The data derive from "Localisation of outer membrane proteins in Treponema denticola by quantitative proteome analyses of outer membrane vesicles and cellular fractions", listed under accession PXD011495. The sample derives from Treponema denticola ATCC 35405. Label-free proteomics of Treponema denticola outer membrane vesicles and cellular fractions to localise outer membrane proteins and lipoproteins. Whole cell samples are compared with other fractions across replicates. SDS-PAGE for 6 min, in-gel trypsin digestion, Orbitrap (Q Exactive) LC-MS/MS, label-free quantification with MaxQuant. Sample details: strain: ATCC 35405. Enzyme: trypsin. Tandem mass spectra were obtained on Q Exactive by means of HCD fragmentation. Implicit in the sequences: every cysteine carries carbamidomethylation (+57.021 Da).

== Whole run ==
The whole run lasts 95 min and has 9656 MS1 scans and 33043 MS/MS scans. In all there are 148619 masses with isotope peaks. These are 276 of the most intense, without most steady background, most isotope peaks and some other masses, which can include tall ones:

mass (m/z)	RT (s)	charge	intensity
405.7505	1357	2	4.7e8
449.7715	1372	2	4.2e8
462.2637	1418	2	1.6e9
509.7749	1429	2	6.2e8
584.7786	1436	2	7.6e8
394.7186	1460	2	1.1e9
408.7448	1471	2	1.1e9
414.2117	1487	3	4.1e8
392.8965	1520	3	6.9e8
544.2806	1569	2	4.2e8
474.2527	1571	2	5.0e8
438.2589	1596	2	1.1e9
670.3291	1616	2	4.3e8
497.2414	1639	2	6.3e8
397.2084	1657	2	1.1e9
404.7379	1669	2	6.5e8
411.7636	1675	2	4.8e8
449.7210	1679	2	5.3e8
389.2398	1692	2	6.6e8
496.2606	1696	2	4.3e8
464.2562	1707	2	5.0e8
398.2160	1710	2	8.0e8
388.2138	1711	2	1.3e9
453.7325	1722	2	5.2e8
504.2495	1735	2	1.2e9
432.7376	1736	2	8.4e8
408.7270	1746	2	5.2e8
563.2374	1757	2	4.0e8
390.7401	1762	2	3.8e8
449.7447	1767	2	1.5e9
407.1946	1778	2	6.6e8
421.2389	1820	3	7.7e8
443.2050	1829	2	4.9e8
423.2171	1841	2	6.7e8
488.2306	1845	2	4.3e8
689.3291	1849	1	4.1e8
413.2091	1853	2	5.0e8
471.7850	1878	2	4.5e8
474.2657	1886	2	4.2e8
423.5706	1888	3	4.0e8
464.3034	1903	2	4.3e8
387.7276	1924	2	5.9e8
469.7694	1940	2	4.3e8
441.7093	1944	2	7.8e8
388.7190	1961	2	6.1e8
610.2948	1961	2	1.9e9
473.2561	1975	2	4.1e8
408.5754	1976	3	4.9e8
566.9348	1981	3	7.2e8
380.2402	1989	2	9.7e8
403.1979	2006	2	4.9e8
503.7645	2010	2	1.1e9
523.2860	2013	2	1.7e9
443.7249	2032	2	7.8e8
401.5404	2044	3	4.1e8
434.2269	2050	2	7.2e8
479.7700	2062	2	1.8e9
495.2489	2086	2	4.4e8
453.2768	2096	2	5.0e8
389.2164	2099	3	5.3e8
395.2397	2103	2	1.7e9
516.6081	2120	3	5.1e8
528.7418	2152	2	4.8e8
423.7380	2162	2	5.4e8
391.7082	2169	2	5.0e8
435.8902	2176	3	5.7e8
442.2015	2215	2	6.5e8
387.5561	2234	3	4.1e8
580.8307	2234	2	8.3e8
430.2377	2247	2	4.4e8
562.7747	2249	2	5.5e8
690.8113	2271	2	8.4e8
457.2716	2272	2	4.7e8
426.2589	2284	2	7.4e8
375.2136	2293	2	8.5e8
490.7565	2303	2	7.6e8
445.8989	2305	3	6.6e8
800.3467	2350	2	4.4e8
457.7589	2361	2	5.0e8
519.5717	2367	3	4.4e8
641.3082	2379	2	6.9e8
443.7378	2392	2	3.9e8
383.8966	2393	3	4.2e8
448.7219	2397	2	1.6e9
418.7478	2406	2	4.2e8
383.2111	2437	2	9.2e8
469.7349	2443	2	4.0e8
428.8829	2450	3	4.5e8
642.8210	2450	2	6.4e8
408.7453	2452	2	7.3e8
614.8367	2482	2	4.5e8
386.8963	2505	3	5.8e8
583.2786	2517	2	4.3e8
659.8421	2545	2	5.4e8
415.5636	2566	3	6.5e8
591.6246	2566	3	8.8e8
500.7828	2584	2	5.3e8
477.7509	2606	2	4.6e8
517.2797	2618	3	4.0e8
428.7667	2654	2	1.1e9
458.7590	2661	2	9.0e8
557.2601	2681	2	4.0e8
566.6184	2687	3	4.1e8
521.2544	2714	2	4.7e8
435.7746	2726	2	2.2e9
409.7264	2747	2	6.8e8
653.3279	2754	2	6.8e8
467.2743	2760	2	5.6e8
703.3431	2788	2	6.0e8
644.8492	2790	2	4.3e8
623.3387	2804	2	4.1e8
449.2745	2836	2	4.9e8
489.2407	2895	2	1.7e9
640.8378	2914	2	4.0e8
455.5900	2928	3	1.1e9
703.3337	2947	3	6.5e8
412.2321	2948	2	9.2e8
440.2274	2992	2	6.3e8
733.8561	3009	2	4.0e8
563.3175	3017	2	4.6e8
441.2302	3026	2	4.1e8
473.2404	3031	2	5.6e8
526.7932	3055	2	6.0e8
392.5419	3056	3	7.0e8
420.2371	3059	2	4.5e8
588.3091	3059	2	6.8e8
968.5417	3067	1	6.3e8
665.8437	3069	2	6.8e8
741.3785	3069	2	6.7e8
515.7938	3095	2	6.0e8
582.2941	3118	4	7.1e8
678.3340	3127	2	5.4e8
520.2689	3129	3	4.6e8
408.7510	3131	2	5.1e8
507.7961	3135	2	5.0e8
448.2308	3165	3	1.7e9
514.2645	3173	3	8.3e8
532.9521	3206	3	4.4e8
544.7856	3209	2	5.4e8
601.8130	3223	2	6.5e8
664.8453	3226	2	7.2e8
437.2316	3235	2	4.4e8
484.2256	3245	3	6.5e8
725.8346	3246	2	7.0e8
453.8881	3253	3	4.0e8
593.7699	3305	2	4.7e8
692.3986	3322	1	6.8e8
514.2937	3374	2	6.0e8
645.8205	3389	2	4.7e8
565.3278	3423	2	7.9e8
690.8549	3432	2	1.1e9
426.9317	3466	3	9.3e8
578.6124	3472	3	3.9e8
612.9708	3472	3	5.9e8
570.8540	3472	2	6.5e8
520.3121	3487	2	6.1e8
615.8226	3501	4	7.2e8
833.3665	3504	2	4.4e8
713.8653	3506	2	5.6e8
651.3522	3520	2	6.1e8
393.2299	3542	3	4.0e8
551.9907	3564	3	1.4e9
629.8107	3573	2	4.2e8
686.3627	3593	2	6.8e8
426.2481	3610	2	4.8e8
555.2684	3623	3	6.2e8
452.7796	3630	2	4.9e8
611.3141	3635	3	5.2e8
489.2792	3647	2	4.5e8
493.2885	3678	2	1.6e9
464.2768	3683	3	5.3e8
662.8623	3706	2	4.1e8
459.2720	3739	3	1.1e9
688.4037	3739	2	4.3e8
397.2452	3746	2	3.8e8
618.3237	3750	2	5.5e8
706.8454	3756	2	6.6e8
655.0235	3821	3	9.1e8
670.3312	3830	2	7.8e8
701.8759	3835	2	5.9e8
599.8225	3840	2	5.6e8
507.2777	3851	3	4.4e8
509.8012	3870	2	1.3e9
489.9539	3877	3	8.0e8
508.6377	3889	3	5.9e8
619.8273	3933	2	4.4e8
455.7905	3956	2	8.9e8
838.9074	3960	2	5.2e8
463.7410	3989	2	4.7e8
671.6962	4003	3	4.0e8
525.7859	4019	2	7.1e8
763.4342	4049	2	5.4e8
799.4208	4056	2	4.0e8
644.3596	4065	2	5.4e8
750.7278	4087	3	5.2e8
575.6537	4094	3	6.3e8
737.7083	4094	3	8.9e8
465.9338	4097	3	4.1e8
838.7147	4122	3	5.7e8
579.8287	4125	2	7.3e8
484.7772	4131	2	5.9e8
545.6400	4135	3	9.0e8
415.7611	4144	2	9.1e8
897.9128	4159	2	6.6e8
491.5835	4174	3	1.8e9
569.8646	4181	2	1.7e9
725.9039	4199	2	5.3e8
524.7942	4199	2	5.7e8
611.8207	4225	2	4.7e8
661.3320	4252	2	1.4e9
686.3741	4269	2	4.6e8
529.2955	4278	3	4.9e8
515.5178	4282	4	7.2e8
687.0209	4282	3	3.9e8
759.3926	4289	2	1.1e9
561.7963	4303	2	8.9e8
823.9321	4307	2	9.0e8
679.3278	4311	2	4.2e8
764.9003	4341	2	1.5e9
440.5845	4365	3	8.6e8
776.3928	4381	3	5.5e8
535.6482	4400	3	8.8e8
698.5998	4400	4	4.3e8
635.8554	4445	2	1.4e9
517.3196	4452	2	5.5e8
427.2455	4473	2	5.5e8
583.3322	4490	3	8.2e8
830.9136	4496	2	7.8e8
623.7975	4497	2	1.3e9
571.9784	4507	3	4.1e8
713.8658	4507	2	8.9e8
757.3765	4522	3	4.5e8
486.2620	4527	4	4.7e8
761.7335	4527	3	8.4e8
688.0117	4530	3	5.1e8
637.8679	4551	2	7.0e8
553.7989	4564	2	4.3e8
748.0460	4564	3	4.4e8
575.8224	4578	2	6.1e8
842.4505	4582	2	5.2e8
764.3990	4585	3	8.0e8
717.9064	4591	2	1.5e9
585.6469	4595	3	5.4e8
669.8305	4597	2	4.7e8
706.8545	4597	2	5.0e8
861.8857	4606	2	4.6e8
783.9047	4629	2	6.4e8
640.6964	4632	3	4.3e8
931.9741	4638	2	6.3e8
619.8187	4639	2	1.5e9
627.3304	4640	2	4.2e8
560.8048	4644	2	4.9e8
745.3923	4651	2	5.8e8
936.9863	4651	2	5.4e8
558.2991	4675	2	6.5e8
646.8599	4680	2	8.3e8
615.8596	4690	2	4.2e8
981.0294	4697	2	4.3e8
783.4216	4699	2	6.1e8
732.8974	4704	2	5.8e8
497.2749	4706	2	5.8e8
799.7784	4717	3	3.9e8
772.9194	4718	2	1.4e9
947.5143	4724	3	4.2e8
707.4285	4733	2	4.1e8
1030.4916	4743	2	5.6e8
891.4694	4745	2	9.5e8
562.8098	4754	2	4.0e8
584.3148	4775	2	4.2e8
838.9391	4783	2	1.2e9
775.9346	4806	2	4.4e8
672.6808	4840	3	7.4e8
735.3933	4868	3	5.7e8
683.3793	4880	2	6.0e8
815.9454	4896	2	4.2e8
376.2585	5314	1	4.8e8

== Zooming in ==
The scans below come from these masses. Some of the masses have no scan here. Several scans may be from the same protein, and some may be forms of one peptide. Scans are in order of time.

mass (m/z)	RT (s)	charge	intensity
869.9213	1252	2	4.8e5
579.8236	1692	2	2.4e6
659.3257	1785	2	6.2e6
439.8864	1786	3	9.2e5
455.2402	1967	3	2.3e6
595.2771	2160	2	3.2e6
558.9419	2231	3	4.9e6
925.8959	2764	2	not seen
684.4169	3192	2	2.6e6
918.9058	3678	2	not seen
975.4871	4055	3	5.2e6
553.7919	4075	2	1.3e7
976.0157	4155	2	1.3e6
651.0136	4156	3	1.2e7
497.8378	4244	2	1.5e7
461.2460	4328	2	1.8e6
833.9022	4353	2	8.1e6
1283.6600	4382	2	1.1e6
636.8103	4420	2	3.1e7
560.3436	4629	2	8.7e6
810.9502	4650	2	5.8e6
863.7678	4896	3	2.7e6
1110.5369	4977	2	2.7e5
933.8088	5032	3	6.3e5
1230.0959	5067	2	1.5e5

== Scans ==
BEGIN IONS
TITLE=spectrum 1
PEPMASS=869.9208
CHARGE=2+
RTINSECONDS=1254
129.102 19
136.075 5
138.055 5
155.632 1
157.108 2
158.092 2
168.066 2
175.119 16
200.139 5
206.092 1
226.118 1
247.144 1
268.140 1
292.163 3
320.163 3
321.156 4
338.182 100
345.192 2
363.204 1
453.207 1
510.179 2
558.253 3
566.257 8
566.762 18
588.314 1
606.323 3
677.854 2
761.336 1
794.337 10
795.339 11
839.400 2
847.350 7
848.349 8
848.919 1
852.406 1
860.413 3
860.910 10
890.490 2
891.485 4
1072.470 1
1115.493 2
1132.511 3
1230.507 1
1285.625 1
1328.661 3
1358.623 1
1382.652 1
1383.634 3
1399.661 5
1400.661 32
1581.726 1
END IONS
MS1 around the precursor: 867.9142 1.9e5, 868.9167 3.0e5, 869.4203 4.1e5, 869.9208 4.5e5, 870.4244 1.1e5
Marked peaks: no assignments
Best hit: unidentified
Seems to contain ions of: AKYKDQRPCHDYR/2 at m/z 868.92, with y1 at 175.119, b2 at 200.139, y2 at 338.182, b3 at 363.204, y3 at 453.207, b5 at 606.323, y6 at 847.350, b7 at 890.490, b11 at 1399.661

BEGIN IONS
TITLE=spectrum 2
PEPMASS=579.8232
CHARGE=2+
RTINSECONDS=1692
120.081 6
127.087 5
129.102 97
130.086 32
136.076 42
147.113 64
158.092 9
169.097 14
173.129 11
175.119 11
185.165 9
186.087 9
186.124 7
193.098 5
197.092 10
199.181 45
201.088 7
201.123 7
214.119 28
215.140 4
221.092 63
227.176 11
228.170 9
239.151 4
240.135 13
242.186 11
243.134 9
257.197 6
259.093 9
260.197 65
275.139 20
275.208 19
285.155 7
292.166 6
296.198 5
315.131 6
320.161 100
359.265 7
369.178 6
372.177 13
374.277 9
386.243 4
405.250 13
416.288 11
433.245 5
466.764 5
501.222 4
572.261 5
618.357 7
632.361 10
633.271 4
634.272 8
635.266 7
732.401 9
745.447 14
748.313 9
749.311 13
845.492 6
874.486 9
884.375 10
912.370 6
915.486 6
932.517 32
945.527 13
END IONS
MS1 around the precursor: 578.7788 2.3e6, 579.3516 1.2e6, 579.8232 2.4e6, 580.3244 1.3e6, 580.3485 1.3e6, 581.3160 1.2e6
Marked peaks: y1 at 147.113, y2 at 275.208, y3 at 374.277, y5 at 632.361, y6 at 745.447, y7 at 874.486, y8 at 945.527, b2 at 214.119, b3 at 285.155, y1-H2O at 129.102, y1-NH3 at 130.086, y2-H2O at 257.197, b2-NH3 at 197.092, a2 at 186.124, internal NAE at 315.131, internal EIE at 372.177, internal EIEE at 501.222
Best hit: VNAEIEEVKK (prob. 0.99)
Source protein: Uncharacterized protein (TDE_1855, Q73LK7)

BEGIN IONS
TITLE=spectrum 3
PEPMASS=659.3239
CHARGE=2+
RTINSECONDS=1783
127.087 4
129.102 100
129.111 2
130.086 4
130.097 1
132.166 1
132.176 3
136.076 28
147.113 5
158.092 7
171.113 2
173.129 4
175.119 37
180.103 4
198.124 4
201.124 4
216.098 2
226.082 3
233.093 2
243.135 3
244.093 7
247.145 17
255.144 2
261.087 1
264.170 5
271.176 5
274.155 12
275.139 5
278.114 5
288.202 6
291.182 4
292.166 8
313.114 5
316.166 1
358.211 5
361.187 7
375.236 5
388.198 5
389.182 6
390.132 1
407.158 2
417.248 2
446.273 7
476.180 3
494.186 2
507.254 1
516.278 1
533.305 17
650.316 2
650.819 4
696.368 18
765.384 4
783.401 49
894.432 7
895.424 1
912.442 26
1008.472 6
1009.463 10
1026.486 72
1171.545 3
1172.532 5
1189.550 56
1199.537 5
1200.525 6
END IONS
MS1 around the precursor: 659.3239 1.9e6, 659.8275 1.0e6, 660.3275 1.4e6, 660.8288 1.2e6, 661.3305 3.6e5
Marked peaks: y1 at 175.119, y2 at 288.202, y3 at 375.236, y4 at 446.273, y5 at 533.305, y6 at 696.368, y7 at 783.401, y8 at 912.442, y9 at 1026.486, y10 at 1189.550, b2 at 292.166, y1-NH3 at 158.092, y2-NH3 at 271.176, y3-NH3 at 358.211, y5-NH3 at 516.278, y7-H2O at 765.384, y8-H2O at 894.432, y8-NH3 at 895.424, y9-H2O at 1008.472, y9-NH3 at 1009.463, y10-H2O at 1171.545, y10-NH3 at 1172.532, b2-H2O at 274.155, b2-NH3 at 275.139, b3-H2O at 388.198, b3-NH3 at 389.182, a2 at 264.170, parent-H2O^2 at 650.316, parent-NH3^2 at 650.819, internal SI-CO at 173.129, internal SI at 201.124, internal NE-CO at 216.098, internal NE-H2O at 226.082, internal NE at 244.093, internal YN at 278.114, internal YNE at 407.158, internal YNES at 494.186, immonium Y at 136.076
Best hit: KYNESYSASIR (prob. 0.99)
Source protein: UvrABC system protein A (uvrA, Q73NZ0)

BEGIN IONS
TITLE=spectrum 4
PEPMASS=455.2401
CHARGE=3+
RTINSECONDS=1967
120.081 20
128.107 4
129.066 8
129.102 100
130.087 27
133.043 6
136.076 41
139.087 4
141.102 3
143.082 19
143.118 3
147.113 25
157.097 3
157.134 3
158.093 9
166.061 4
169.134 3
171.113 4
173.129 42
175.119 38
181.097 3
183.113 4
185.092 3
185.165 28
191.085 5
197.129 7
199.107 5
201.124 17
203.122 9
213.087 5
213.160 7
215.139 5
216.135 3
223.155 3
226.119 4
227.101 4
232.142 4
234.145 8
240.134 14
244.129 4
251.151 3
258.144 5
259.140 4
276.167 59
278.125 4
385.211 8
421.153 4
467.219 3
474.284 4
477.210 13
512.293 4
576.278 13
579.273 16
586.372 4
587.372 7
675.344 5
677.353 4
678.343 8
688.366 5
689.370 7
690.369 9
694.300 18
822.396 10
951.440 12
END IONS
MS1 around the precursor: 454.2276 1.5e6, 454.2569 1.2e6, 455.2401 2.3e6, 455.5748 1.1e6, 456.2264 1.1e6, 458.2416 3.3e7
Marked peaks: y1 at 175.119, y2 at 276.167, y5 at 579.273, y6 at 694.300, y7 at 822.396, y8 at 951.440, y10^2 at 576.278, b2 at 213.160, y1-NH3 at 158.093, y2-NH3 at 259.140, y8-H2O^2 at 467.219, a2 at 185.165
Best hit: VLSIEKDTSDTR (prob. 0.99)
Source protein: Flagellar basal-body rod protein FlgC (flgC, Q73NE1)

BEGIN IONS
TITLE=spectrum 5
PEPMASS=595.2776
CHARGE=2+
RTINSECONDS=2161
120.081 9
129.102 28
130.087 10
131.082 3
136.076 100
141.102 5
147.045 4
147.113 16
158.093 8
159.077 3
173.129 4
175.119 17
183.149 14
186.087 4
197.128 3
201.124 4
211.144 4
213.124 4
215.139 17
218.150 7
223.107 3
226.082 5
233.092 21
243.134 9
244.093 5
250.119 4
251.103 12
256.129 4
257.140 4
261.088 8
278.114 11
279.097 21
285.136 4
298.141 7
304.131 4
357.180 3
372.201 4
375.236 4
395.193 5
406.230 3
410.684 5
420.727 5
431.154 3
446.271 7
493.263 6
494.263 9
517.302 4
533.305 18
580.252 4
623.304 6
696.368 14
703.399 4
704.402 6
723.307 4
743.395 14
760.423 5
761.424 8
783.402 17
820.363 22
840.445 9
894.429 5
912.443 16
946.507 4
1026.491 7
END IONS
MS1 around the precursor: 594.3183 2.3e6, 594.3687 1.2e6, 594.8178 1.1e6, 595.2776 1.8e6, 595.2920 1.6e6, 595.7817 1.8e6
Against scan 3, this peptide measures about 128.09 Da lighter. Recurring here: that scan's y1, y3, y4, y5, y6, y7, y8 and y9.
Marked peaks: y1 at 175.119, y3 at 375.236, y4 at 446.271, y5 at 533.305, y6 at 696.368, y7 at 783.402, y8 at 912.443, y9 at 1026.491, b2 at 278.114, y1-NH3 at 158.093, y8-H2O at 894.429, b2-NH3 at 261.088, a2 at 250.119, immonium Y at 136.076
Best hit: YNESYSASIR (prob. 0.99)
Source protein: UvrABC system protein A (uvrA, Q73NZ0)
Probably co-isolated: LENAGPLSGTTK/2 at m/z 594.32, with y1 at 147.113, b2 at 243.134, b3 at 357.180, y4 at 406.230, y5 at 493.263, y7 at 703.399, y8 at 760.423

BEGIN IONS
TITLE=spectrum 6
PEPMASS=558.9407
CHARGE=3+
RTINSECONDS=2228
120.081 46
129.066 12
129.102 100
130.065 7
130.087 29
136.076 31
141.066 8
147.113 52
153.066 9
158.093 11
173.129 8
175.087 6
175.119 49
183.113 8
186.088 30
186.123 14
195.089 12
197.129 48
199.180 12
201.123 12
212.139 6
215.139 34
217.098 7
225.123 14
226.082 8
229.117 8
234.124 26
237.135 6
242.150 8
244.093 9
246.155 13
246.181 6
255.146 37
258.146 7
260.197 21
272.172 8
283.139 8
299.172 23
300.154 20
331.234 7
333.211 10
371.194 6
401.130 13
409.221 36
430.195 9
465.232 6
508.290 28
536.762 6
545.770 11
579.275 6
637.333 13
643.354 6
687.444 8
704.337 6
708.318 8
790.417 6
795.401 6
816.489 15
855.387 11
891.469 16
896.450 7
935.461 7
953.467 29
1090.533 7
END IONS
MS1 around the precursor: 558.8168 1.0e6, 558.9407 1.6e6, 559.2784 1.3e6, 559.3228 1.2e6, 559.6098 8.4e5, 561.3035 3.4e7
Marked peaks: y1 at 175.119, y2 at 246.155, y3 at 409.221, y4 at 508.290, y5 at 637.333, y7 at 795.401, y8 at 896.450, y9 at 953.467, y10 at 1090.533, y10^2 at 545.770, y1-NH3 at 158.093, y9-H2O at 935.461, y10-H2O^2 at 536.762, b2-H2O at 225.123, b6-H2O at 704.337, a2 at 215.139, immonium Y at 136.076
Best hit: ELENVHGTGTEVYAR (prob. 0.99)
Source protein: Uncharacterized protein (TDE_1855, Q73LK7)

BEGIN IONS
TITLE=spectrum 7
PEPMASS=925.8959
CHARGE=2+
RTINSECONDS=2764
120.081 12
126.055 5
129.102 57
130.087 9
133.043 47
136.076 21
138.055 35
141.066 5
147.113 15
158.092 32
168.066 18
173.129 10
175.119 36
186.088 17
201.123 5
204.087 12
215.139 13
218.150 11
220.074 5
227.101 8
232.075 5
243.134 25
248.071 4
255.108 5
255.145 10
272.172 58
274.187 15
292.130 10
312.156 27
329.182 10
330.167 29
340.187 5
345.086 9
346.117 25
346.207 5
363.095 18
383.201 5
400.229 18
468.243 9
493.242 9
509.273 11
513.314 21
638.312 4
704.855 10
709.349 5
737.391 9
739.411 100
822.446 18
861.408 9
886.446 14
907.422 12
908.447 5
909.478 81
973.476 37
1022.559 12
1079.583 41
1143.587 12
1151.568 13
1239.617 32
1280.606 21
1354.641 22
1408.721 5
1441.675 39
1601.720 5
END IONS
Marked peaks: y1 at 175.119, y2 at 272.172, y3 at 400.229, y4 at 513.314, y6 at 739.411, y7 at 886.446, y8 at 973.476, y10 at 1143.587, b2 at 186.088, b3 at 346.117, y2-NH3 at 255.145, y3-NH3 at 383.201, y7-CH4SO at 822.446, y8-CH4SO at 909.478, y9-CH4SO at 1022.559, y10-CH4SO at 1079.583, y11-CH4SO at 1239.617, y12-CH4SO at 1354.641, y13-CH4SO at 1441.675, a2 at 158.092, internal PEL at 340.187, internal CSD-H2O at 345.086, internal CSD at 363.095, internal PELQ at 468.243, immonium C(cam) at 133.043
Best hit: NACSDCGISM[Oxidation]PELQPR (prob. 0.99)
Source protein: UvrABC system protein A (uvrA, Q73NZ0)

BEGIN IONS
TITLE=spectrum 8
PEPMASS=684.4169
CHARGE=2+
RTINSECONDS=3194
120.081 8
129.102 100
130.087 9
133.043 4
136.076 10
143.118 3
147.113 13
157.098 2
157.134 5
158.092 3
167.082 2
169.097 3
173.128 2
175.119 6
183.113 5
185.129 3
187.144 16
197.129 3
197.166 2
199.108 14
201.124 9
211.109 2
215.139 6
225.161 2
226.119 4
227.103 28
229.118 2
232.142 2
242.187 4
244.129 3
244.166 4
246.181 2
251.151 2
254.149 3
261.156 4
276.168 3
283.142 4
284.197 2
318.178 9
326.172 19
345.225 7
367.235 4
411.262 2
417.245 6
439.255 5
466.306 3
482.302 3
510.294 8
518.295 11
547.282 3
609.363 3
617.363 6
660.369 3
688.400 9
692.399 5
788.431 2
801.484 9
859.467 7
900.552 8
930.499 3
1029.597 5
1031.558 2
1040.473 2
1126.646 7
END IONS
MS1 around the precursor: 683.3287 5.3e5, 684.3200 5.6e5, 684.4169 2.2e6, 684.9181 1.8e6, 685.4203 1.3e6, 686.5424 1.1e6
Marked peaks: y1 at 147.113, y2 at 261.156, y3 at 318.178, y4 at 417.245, y5 at 518.295, y6 at 617.363, y7 at 688.400, y8 at 801.484, y9 at 900.552, y10 at 1029.597, y11 at 1126.646, b2 at 242.187, y1-H2O at 129.102, y1-NH3 at 130.087, y2-NH3 at 244.129, b2-NH3 at 225.161, b7-H2O^2 at 367.235, internal VLA at 284.197, internal PEV at 326.172, internal PEVL at 439.255, internal PEVLA at 510.294, internal PEVLAV at 609.363
Best hit: LKPEVLAVTVGNK (prob. 0.99)
Source protein: UvrABC system protein A (uvrA, Q73NZ0)
Probably co-isolated: STM[Oxidation]TAAQISDLGR/2 at m/z 683.83, with y1 at 175.119, y2 at 232.142, y3 at 345.225, y5 at 547.282, y6 at 660.369, y7 at 788.431, y8 at 859.467, y9 at 930.499

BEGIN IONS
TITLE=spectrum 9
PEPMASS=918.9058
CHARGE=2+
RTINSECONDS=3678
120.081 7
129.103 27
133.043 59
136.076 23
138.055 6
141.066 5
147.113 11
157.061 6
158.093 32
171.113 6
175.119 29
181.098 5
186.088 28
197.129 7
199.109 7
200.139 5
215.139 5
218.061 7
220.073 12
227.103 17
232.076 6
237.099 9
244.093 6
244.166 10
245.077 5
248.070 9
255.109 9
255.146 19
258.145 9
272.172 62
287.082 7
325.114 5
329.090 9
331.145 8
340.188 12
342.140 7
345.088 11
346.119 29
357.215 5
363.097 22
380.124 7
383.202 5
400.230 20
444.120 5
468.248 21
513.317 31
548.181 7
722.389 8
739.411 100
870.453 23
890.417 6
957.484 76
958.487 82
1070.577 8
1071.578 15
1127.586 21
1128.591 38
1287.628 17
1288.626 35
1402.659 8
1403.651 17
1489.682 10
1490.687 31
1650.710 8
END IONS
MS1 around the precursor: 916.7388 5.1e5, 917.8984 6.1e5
Marked peaks: y1 at 175.119, y2 at 272.172, y3 at 400.230, y4 at 513.317, y6 at 739.411, y7 at 870.453, y8 at 957.484, y9 at 1070.577, y10 at 1127.586, y11 at 1287.628, y12 at 1402.659, y13 at 1489.682, b2 at 186.088, b3 at 346.119, b5 at 548.181, y2-NH3 at 255.146, y3-NH3 at 383.202, y6-NH3 at 722.389, b3-NH3 at 329.090, a2 at 158.093, internal GI at 171.113, internal PE-CO at 199.109, internal CG at 218.061, internal CS-CO at 220.073, internal PE at 227.103, internal AC at 232.076, internal CS at 248.070, internal GIS at 258.145, internal CGI at 331.145, internal PEL at 340.188, internal CSD-H2O at 345.088, internal CSD at 363.097, internal PELQ at 468.248, immonium C(cam) at 133.043, y8+i at 958.487, y9+i at 1071.578, y10+i at 1128.591, y11+i at 1288.626, y12+i at 1403.651, y13+i at 1490.687
Best hit: NACSDCGISMPELQPR with an M+2 precursor (prob. 0.99)
Source protein: UvrABC system protein A (uvrA, Q73NZ0)

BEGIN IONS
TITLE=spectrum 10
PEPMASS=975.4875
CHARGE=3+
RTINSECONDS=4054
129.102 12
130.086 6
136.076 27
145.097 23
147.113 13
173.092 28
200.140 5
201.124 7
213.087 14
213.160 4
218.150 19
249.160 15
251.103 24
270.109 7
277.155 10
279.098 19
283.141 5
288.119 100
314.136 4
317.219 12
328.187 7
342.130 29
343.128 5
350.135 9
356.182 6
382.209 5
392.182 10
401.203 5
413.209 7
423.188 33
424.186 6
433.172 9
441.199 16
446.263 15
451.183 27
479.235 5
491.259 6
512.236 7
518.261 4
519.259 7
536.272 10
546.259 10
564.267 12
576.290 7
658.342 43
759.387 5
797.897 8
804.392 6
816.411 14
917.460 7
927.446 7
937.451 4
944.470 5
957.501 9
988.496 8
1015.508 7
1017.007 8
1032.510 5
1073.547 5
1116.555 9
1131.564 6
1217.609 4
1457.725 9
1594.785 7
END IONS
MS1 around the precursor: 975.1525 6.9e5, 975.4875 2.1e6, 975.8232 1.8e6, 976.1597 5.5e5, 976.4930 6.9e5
Marked peaks: y1 at 147.113, y2 at 218.150, y3 at 317.219, y4 at 446.263, y6 at 658.342, y7 at 759.387, y8 at 816.411, y9 at 944.470, y10 at 1015.508, y11 at 1116.555, y15 at 1457.725, y16 at 1594.785, y16^2 at 797.897, y21^2 at 988.496, y22^2 at 1017.007, y23^2 at 1073.547, b2 at 173.092, b3 at 288.119, b4 at 451.183, b5 at 564.267, y1-H2O at 129.102, y1-NH3 at 130.086, y2-H2O at 200.140, y2-NH3 at 201.124, y9-NH3 at 927.446, b3-H2O at 270.109, b4-H2O at 433.172, b5-H2O at 546.259, a2 at 145.097, a4 at 423.188, a5 at 536.272, internal PD at 213.087, internal IV at 213.160, internal YI-CO at 249.160, internal DY-CO at 251.103, internal YI at 277.155, internal DY at 279.098, internal GPGA at 283.141, internal TPD at 314.136, internal IVD at 328.187, internal PDE at 342.130, internal ADY at 350.135, internal PGAGV at 382.209, internal DYI at 392.182, internal PDEV at 441.199, internal PDEVA at 512.236, immonium Y at 136.076
Best hit: TADYIVDLGPGAGVHGGNITAQGTPDEVAK with an M+1 precursor (prob. 0.99)
Source protein: UvrABC system protein A (uvrA, Q73NZ0)

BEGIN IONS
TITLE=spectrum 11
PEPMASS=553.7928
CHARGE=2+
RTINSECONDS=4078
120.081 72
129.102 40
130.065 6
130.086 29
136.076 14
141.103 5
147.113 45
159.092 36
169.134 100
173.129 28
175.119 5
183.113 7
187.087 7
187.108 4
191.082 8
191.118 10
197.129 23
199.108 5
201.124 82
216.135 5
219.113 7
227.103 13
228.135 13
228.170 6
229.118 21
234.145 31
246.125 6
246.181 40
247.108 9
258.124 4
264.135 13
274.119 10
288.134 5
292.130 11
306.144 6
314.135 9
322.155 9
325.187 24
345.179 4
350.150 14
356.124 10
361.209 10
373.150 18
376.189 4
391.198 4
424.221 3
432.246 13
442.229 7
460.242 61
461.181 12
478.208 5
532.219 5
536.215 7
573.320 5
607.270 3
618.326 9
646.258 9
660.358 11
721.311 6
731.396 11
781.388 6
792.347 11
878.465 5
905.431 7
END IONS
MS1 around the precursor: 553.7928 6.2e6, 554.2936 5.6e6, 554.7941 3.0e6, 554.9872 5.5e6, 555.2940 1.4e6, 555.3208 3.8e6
Marked peaks: y1 at 147.113, y2 at 234.145, y4 at 460.242, y5 at 573.320, y6 at 660.358, y7 at 731.396, y8 at 878.465, b2 at 229.118, b3 at 376.189, y1-H2O at 129.102, y1-NH3 at 130.086, y2-H2O at 216.135, y3-H2O at 345.179, y4-H2O at 442.229, a2 at 201.124, internal FAS-H2O at 288.134, internal FAS at 306.144, internal PES at 314.135, immonium F at 120.081
Best hit: DLFASLPESK (prob. 0.99)
Source protein: UvrABC system protein A (uvrA, Q73NZ0)

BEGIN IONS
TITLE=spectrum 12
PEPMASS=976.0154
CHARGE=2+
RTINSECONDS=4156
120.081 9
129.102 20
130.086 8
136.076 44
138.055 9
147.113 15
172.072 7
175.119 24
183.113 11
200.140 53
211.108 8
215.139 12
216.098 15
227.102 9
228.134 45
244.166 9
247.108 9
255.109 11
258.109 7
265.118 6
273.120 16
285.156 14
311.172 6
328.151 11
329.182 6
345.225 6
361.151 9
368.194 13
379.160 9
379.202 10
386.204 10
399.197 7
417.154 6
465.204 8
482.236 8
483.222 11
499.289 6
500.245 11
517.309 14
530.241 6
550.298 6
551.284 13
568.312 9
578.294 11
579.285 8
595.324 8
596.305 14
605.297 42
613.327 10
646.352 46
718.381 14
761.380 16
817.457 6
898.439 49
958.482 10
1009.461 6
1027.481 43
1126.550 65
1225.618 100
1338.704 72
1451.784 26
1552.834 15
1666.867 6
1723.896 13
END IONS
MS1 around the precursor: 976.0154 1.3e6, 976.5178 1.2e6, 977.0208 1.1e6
Marked peaks: y1 at 175.119, y4 at 517.309, y5 at 646.352, y6 at 761.380, y7 at 898.439, y8 at 1027.481, y9 at 1126.550, y10 at 1225.618, y11 at 1338.704, y12 at 1451.784, y13 at 1552.834, y14 at 1666.867, y15 at 1723.896, b2 at 228.134, b3 at 285.156, b4 at 399.197, b5 at 500.245, b6 at 613.327, y8-H2O at 1009.461, b2-NH3 at 211.108, b5-H2O at 482.236, b5-NH3 at 483.222, b6-H2O at 595.324, b6-NH3 at 596.305, a2 at 200.140, internal GN at 172.072, internal TL at 215.139, internal NT at 216.098, internal GNT-H2O at 255.109, internal EQ at 258.109, internal GNT at 273.120, internal NTL-H2O at 311.172, internal NTL at 329.182, internal LGNT at 386.204
Best hit: NLGNTLIVVEHDEQTLR (prob. 0.99)
Source protein: UvrABC system protein A (uvrA, Q73NZ0)

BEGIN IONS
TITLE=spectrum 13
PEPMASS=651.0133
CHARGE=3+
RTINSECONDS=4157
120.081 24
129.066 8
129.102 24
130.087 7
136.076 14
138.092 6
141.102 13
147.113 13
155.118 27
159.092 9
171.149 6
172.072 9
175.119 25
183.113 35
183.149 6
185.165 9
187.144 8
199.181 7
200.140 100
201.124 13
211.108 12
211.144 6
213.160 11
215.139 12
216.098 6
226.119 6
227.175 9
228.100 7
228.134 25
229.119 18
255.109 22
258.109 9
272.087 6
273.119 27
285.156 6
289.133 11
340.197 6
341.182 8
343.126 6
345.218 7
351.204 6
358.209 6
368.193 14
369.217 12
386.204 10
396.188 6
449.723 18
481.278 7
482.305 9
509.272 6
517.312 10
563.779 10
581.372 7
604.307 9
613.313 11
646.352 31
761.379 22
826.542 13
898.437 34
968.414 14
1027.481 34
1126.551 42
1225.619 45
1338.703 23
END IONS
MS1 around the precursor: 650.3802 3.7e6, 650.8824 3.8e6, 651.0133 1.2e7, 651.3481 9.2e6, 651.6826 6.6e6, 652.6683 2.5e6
The same neutral mass as scan 12, in a different charge state and at about the same time. The peaks in common include scan 12's y4, y5, y6, y7, y8, y9, y10 and y11.
Marked peaks: y1 at 175.119, y4 at 517.312, y5 at 646.352, y6 at 761.379, y7 at 898.437, y7^2 at 449.723, y8 at 1027.481, y9 at 1126.551, y9^2 at 563.779, y10 at 1225.619, y10^2 at 613.313, y11 at 1338.703, b2 at 228.134, b3 at 285.156, y10-H2O^2 at 604.307, b2-NH3 at 211.108, a2 at 200.140, internal GN at 172.072, internal IV-CO at 185.165, internal TL-CO at 187.144, internal LI-CO at 199.181, internal VE-CO at 201.124, internal IV at 213.160, internal TL at 215.139, internal NT at 216.098, internal LI at 227.175, internal VE at 229.119, internal GNT-H2O at 255.109, internal EQ at 258.109, internal GNT at 273.119, internal LGNT at 386.204
Best hit: NLGNTLIVVEHDEQTLR (prob. 0.98)
Source protein: UvrABC system protein A (uvrA, Q73NZ0)

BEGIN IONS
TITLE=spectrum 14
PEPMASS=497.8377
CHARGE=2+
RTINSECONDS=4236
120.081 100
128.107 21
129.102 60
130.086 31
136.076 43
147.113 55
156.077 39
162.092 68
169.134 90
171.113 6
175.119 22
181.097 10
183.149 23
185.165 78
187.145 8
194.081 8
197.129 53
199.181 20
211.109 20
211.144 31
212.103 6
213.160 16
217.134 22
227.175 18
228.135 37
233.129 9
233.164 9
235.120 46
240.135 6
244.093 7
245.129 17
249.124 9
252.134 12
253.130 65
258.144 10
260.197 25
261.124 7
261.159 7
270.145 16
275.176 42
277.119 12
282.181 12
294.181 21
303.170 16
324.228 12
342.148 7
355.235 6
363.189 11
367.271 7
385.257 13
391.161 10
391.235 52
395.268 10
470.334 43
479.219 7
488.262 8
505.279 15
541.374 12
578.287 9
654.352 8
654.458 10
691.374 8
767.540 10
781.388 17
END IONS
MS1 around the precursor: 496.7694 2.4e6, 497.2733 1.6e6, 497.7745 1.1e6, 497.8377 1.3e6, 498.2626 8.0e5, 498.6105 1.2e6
Marked peaks: y1 at 147.113, y2 at 260.197, y4 at 470.334, y5 at 541.374, y6 at 654.458, y7 at 767.540, b2 at 228.135, y1-H2O at 129.102, y1-NH3 at 130.086, b2-NH3 at 211.109
Best hit: VQILAPIIK (prob. 0.99)
Source protein: UvrABC system protein A (uvrA, Q73NZ0)

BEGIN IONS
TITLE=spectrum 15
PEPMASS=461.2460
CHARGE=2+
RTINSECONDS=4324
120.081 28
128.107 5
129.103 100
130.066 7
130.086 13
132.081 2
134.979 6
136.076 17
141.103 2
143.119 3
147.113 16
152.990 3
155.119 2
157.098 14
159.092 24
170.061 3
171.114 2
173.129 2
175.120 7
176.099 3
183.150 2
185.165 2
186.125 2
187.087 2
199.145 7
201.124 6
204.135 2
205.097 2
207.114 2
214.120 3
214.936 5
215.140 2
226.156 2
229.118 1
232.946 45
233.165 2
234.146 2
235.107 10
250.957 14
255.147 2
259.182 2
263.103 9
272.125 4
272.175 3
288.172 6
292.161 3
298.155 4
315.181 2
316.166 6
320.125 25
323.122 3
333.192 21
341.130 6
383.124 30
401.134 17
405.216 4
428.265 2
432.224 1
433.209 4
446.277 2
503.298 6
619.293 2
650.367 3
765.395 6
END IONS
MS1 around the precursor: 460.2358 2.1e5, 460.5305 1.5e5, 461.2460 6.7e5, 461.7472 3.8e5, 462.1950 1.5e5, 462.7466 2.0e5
Marked peaks: y1 at 147.113, y2 at 333.192, y3 at 446.277, y4 at 503.298, y5 at 650.367, y6 at 765.395, b2 at 157.098, b3 at 272.125, y1-NH3 at 130.086, y2-H2O at 315.181, y2-NH3 at 316.166, y3-H2O at 428.265, a2 at 129.103, internal GL-CO at 143.119, internal GL at 171.114, internal FG at 205.097, internal DF-CO at 235.107, internal DF at 263.103, internal DFG at 320.125, internal DFGL at 433.209, immonium F at 120.081, immonium W at 159.092
Best hit: GVDFGLWK (prob. 0.99)
Source protein: TIGR02757 family protein (TDE_0604, Q73Q40)

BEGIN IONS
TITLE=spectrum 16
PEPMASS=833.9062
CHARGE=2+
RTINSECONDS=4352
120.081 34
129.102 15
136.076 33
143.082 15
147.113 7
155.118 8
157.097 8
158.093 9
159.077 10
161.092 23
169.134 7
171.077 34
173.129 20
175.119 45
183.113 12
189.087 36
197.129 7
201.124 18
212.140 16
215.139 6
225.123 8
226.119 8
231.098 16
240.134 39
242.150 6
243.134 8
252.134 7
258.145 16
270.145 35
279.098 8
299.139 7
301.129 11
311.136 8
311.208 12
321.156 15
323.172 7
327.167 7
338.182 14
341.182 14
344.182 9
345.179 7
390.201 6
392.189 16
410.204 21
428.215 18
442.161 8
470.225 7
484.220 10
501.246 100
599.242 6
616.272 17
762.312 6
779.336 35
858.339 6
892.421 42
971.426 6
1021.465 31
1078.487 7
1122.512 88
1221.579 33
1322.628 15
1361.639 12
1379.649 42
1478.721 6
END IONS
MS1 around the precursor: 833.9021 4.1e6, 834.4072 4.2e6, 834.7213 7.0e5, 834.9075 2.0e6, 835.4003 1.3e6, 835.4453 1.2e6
Marked peaks: y1 at 175.119, y2 at 338.182, y3 at 501.246, y4 at 616.272, y5 at 779.336, y6 at 892.421, y7 at 1021.465, y8 at 1122.512, y9 at 1221.579, y10 at 1322.628, y11 at 1379.649, y12 at 1478.721, b2 at 189.087, b4 at 345.179, y1-NH3 at 158.093, y2-NH3 at 321.156, y3-NH3 at 484.220, y4-NH3 at 599.242, y5-NH3 at 762.312, y11-H2O at 1361.639, b2-H2O at 171.077, b3-H2O at 270.145, b4-H2O at 327.167, b5-H2O at 428.215, a2 at 161.092, internal VG-CO at 129.102, internal VG at 157.097, internal GT at 159.077, internal TV-CO at 173.129, internal TV-H2O at 183.113, internal TV at 201.124, internal EI-CO at 215.139, internal EI-H2O at 225.123, internal TE at 231.098, internal TVG-H2O at 240.134, internal EI at 243.134, internal TVG at 258.145, internal YD at 279.098, internal TEI at 344.182, internal YDY at 442.161, immonium Y at 136.076
Best hit: STVGTVTEIYDYYR (prob. 0.99)
Source protein: UvrABC system protein A (uvrA, Q73NZ0)

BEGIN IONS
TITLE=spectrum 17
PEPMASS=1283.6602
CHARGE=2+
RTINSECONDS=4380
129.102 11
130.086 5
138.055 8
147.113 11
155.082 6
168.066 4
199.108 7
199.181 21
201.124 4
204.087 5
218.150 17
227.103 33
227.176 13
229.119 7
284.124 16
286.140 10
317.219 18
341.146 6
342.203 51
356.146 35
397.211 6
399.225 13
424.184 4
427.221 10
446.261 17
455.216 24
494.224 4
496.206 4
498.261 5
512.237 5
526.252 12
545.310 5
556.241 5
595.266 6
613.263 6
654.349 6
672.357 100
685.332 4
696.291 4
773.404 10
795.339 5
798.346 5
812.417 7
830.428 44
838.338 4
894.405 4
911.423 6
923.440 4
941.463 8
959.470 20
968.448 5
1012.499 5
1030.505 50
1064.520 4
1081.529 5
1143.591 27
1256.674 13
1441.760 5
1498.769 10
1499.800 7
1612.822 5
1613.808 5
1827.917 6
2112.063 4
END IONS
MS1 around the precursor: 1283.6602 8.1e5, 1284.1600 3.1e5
Marked peaks: y1 at 147.113, y2 at 218.150, y3 at 317.219, y4 at 446.261, y6 at 672.357, y7 at 773.404, y8 at 830.428, y9 at 959.470, y10 at 1030.505, y11 at 1143.591, y12 at 1256.674, y14 at 1441.760, y15 at 1498.769, y16 at 1612.822, y19 at 1827.917, b2 at 227.176, b3 at 342.203, y1-H2O at 129.102, y1-NH3 at 130.086, y2-NH3 at 201.124, y6-H2O at 654.349, y8-H2O at 812.417, y9-H2O at 941.463, y10-H2O at 1012.499, a2 at 199.181, internal GP at 155.082, internal TP at 199.108, internal PE at 227.103, internal ID at 229.119, internal GPE at 284.124, internal DLG at 286.140, internal GPEG at 341.146, internal PEE at 356.146, internal LGPE at 397.211, internal IDLG at 399.225, internal PEEV at 455.216, internal PEEVA at 526.252, internal PEGGTN at 556.241
Best hit: IIDLGPEGGTNGGQIIAEGTPEEVAK with an M+1 precursor (prob. 0.99)
Source protein: UvrABC system protein A (uvrA, Q73NZ0)

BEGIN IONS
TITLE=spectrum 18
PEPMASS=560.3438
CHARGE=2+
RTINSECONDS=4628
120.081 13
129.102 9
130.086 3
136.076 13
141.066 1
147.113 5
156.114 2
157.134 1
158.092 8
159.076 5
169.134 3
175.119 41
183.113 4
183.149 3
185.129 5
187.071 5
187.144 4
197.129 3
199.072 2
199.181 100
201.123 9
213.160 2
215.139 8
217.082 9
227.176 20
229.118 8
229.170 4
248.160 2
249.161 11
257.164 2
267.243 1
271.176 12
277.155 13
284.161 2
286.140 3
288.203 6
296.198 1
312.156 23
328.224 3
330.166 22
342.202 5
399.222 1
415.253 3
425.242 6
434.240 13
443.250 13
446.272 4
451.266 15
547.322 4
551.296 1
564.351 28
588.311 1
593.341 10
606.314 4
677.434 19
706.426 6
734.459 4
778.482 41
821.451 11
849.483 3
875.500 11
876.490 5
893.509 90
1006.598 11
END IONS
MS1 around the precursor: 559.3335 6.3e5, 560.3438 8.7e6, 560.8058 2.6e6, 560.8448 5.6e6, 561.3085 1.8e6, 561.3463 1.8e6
Marked peaks: y1 at 175.119, y2 at 288.203, y3 at 451.266, y4 at 564.351, y5 at 677.434, y6 at 778.482, y7 at 893.509, y8 at 1006.598, b2 at 227.176, b3 at 342.202, b4 at 443.250, y1-NH3 at 158.092, y2-NH3 at 271.176, y3-NH3 at 434.240, y4-NH3 at 547.322, y7-H2O at 875.500, y7-NH3 at 876.490, b4-H2O at 425.242, a2 at 199.181, a4 at 415.253, internal TL-CO at 187.144, internal TL-H2O at 197.129, internal DT-H2O at 199.072, internal ID-CO at 201.123, internal TL at 215.139, internal DT at 217.082, internal ID at 229.118, internal LY-CO at 249.161, internal LY at 277.155, internal IDT-H2O at 312.156, internal TLL at 328.224, internal IDT at 330.166, immonium Y at 136.076
Best hit: LIDTLLYLR (prob. 0.99)
Source protein: UvrABC system protein A (uvrA, Q73NZ0)
Probably co-isolated: GELDLFGLTR/2 at m/z 560.81, with b2 at 187.071, y4 at 446.272, y5 at 593.341, y6 at 706.426, y7 at 821.451

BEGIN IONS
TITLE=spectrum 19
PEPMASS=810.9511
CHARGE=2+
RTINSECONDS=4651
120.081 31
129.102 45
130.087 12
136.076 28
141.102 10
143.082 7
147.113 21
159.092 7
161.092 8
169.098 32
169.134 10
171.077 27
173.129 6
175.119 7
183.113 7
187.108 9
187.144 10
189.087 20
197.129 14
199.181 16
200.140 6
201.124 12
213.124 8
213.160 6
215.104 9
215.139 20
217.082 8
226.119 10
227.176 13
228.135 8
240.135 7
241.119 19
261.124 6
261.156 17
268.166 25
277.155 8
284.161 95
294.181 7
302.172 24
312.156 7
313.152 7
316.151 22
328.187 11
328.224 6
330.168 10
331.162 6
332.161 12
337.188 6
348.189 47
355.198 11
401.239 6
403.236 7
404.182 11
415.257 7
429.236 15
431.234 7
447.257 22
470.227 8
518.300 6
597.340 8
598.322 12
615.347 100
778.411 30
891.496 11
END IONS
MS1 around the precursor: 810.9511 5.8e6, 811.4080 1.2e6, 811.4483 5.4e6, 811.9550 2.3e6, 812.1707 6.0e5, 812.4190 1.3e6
Marked peaks: y1 at 147.113, y2 at 261.156, y3 at 348.189, y4 at 447.257, y5 at 518.300, y6 at 615.347, y7 at 778.411, y8 at 891.496, b2 at 189.087, b3 at 302.172, b4 at 415.257, y1-H2O at 129.102, y1-NH3 at 130.087, y3-NH3 at 331.162, y6-H2O at 597.340, y6-NH3 at 598.322, b2-H2O at 171.077, b3-H2O at 284.161, a2 at 161.092, internal PA-CO at 141.102, internal PA at 169.098, internal VS at 187.108, internal TL-CO at 187.144, internal TL-H2O at 197.129, internal LL-CO at 199.181, internal VL at 213.160, internal DV at 215.104, internal TL at 215.139, internal TD at 217.082, internal LL at 227.176, internal YP at 261.124, internal PAV at 268.166, internal LY at 277.155, internal LTD-H2O at 312.156, internal TDV at 316.151, internal DVL at 328.187, internal TLL at 328.224, internal LTD at 330.168, internal YPA at 332.161, internal PAVS at 355.198, internal LTDV at 429.236, internal YPAV at 431.234, immonium Y at 136.076
Best hit: STLLTDVLYPAVSNK (prob. 0.99)
Source protein: UvrABC system protein A (uvrA, Q73NZ0)

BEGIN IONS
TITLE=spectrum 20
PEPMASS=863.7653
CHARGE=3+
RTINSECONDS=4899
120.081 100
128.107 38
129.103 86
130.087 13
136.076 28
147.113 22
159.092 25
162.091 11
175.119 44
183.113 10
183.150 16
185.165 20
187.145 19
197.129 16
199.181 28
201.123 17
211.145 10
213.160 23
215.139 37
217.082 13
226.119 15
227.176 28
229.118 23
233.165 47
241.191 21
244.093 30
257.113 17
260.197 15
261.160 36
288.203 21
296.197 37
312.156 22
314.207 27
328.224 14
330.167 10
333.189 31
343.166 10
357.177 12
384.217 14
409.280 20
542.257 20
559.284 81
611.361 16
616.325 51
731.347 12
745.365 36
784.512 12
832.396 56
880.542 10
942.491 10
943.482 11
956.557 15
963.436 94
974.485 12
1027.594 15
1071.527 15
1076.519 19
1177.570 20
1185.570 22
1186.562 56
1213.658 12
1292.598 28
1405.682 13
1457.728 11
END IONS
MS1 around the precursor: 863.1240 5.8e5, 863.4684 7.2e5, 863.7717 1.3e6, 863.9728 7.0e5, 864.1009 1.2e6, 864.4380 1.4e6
Marked peaks: y1 at 175.119, y3 at 333.189, y5 at 559.284, y6 at 745.365, y7 at 832.396, y8 at 963.436, y9 at 1076.519, y10 at 1177.570, y11 at 1292.598, y12 at 1405.682, b8 at 943.482, b9 at 1071.527, y5-NH3 at 542.257, a2 at 215.139, internal IDT-H2O at 312.156, internal IDT at 330.167, internal DQI at 357.177, immonium W at 159.092
Best hit: EIKEQTVDQIIDTIMSWPEGTR (prob. 0.99)
Source protein: UvrABC system protein A (uvrA, Q73NZ0)

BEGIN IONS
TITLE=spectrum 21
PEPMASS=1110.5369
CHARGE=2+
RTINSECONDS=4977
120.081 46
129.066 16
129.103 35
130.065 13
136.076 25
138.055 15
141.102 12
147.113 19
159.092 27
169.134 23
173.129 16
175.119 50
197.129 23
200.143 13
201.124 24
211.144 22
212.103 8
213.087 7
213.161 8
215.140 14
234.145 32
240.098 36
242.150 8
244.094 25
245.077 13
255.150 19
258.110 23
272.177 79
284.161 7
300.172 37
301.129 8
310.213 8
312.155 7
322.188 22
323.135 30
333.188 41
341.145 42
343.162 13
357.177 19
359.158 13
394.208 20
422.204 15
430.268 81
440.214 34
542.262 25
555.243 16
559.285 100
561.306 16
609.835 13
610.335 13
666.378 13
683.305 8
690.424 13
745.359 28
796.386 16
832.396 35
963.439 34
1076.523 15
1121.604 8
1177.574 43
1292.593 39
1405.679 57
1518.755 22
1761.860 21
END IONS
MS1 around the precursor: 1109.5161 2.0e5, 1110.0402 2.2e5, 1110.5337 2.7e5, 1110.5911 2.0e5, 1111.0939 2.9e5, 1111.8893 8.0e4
Marked peaks: y1 at 175.119, y3 at 333.188, y5 at 559.285, y6 at 745.359, y7 at 832.396, y8 at 963.439, y9 at 1076.523, y10 at 1177.574, y11 at 1292.593, y12 at 1405.679, y13 at 1518.755, y15 at 1761.860, b2 at 258.110, b3 at 359.158, y5-NH3 at 542.262, b2-H2O at 240.098, b3-H2O at 341.145, b4-H2O at 440.214, b5-H2O at 555.243, b6-H2O at 683.305, b7-H2O at 796.386, internal TV-CO at 173.129, internal TI-H2O at 197.129, internal TV at 201.124, internal TI at 215.140, internal QI at 242.150, internal DQ at 244.094, internal VDQ at 343.162, internal DQI at 357.177, immonium W at 159.092
Best hit: EQTVDQIIDTIMSWPEGTR with an M+1 precursor (prob. 0.99)
Source protein: UvrABC system protein A (uvrA, Q73NZ0)

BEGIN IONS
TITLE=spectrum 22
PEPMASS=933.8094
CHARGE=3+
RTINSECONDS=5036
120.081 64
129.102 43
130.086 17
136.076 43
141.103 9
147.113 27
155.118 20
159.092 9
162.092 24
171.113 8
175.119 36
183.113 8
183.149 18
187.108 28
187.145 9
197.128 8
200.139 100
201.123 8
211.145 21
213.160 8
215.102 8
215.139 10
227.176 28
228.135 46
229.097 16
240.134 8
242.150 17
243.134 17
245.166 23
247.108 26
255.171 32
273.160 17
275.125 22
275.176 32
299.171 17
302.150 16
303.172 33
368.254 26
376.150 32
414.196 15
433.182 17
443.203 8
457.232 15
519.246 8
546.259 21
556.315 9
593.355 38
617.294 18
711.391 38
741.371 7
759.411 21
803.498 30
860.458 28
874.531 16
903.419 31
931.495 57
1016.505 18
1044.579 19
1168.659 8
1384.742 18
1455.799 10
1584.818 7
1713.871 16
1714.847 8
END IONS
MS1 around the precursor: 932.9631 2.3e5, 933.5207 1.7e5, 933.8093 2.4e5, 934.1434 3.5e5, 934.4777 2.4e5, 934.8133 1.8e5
Marked peaks: y1 at 175.119, y5 at 593.355, y7 at 803.498, y8 at 874.531, y10 at 1168.659, y12 at 1384.742, y13 at 1455.799, y14 at 1584.818, y15 at 1713.871, b2 at 228.135, b3 at 299.171, b4 at 414.196, b7 at 741.371, a2 at 200.139, immonium F at 120.081
Best hit: NIADVLDMTIEEASEFFAPIPHIAR (prob. 0.99)
Source protein: UvrABC system protein A (uvrA, Q73NZ0)

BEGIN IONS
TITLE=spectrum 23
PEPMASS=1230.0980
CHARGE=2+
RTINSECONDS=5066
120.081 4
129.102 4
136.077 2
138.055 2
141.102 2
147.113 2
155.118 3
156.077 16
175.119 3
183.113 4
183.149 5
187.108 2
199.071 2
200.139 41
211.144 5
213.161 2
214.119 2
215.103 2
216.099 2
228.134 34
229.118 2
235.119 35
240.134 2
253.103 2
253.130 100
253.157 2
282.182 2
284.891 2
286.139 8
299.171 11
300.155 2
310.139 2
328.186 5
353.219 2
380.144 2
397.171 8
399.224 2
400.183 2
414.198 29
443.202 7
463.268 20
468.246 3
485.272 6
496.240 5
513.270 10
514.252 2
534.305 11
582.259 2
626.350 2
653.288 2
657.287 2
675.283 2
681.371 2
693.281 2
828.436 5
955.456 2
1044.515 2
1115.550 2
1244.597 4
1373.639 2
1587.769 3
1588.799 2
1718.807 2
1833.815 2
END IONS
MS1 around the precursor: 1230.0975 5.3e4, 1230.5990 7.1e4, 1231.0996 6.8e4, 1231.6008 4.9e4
Compared with scan 22, this peptide measures about 340.22 Da lighter. The peaks in common include that scan's b2, b3 and b4. Shifted by that mass: scan 22's y5 to 253.130 (y2 here), y7 to 463.268 (y4 here), y8 to 534.305 (y5 here), y10 to 828.436 (y7 here), y12 to 1044.515 (y9 here).
Marked peaks: y1 at 156.077, y2 at 253.130, y4 at 463.268, y5 at 534.305, y6 at 681.371, y7 at 828.436, y9 at 1044.515, y10 at 1115.550, y11 at 1244.597, y12 at 1373.639, y14 at 1587.769, y15 at 1718.807, b2 at 228.134, b3 at 299.171, b4 at 414.198, b5 at 513.270, b6 at 626.350, y2-H2O at 235.119, b4-NH3 at 397.171, b5-NH3 at 496.240, b9-H2O at 955.456, a2 at 200.139, a5 at 485.272, internal PI-CO at 183.149, internal DV-CO at 187.108, internal PI at 211.144, internal VL at 213.161, internal DV at 215.103, internal LD at 229.118, internal API at 282.182, internal ADV at 286.139, internal IAD at 300.155, internal DVL at 328.186, internal IADV at 399.224, immonium F at 120.081
Best hit: NIADVLDMTIEEASEFFAPIPH (prob. 0.99)
Source protein: UvrABC system protein A (uvrA, Q73NZ0)

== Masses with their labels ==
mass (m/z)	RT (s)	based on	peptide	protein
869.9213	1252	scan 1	unknown	-
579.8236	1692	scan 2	VNAEIEEVKK	Uncharacterized protein (Q73LK7)
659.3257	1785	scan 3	KYNESYSASIR	uvrA
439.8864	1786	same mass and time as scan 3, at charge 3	KYNESYSASIR	uvrA
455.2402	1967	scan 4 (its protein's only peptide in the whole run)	VLSIEKDTSDTR	flgC (rests on one peptide)
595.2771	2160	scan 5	YNESYSASIR	uvrA
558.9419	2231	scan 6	ELENVHGTGTEVYAR	Uncharacterized protein (Q73LK7)
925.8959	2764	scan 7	NACSDCGISM[Oxidation]PELQPR	uvrA
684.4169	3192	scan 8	LKPEVLAVTVGNK	uvrA
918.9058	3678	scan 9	NACSDCGISMPELQPR with an M+2 precursor	uvrA
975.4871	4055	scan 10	TADYIVDLGPGAGVHGGNITAQGTPDEVAK with an M+1 precursor	uvrA
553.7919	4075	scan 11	DLFASLPESK	uvrA
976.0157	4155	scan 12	NLGNTLIVVEHDEQTLR	uvrA
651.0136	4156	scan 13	NLGNTLIVVEHDEQTLR	uvrA
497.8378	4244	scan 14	VQILAPIIK	uvrA
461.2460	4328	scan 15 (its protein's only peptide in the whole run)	GVDFGLWK	TIGR02757 family protein (Q73Q40) (rests on one peptide)
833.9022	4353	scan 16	STVGTVTEIYDYYR	uvrA
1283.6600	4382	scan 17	IIDLGPEGGTNGGQIIAEGTPEEVAK with an M+1 precursor	uvrA
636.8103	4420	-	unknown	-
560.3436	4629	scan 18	LIDTLLYLR	uvrA
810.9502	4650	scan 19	STLLTDVLYPAVSNK	uvrA
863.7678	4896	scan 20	EIKEQTVDQIIDTIMSWPEGTR	uvrA
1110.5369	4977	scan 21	EQTVDQIIDTIMSWPEGTR with an M+1 precursor	uvrA
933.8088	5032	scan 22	NIADVLDMTIEEASEFFAPIPHIAR	uvrA
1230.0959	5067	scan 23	NIADVLDMTIEEASEFFAPIPH	uvrA

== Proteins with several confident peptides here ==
- Scans 2 and 6: 2 peptides of Uncharacterized protein (TDE_1855, Q73LK7). These scans cover residues 7-31 of its 95 residues.
- Scans 3, 5, 7, 8, 9, 10, 11, 12, 13, 14, 16, 17, 18, 19, 20, 21, 22 and 23: 16 peptides of UvrABC system protein A (uvrA, Q73NZ0). These scans cover residues 105-118, 135-165, 262-277, 396-406, 426-438, 539-594, 658-672, 723-732, 794-818 and 911-936 of its 954 residues.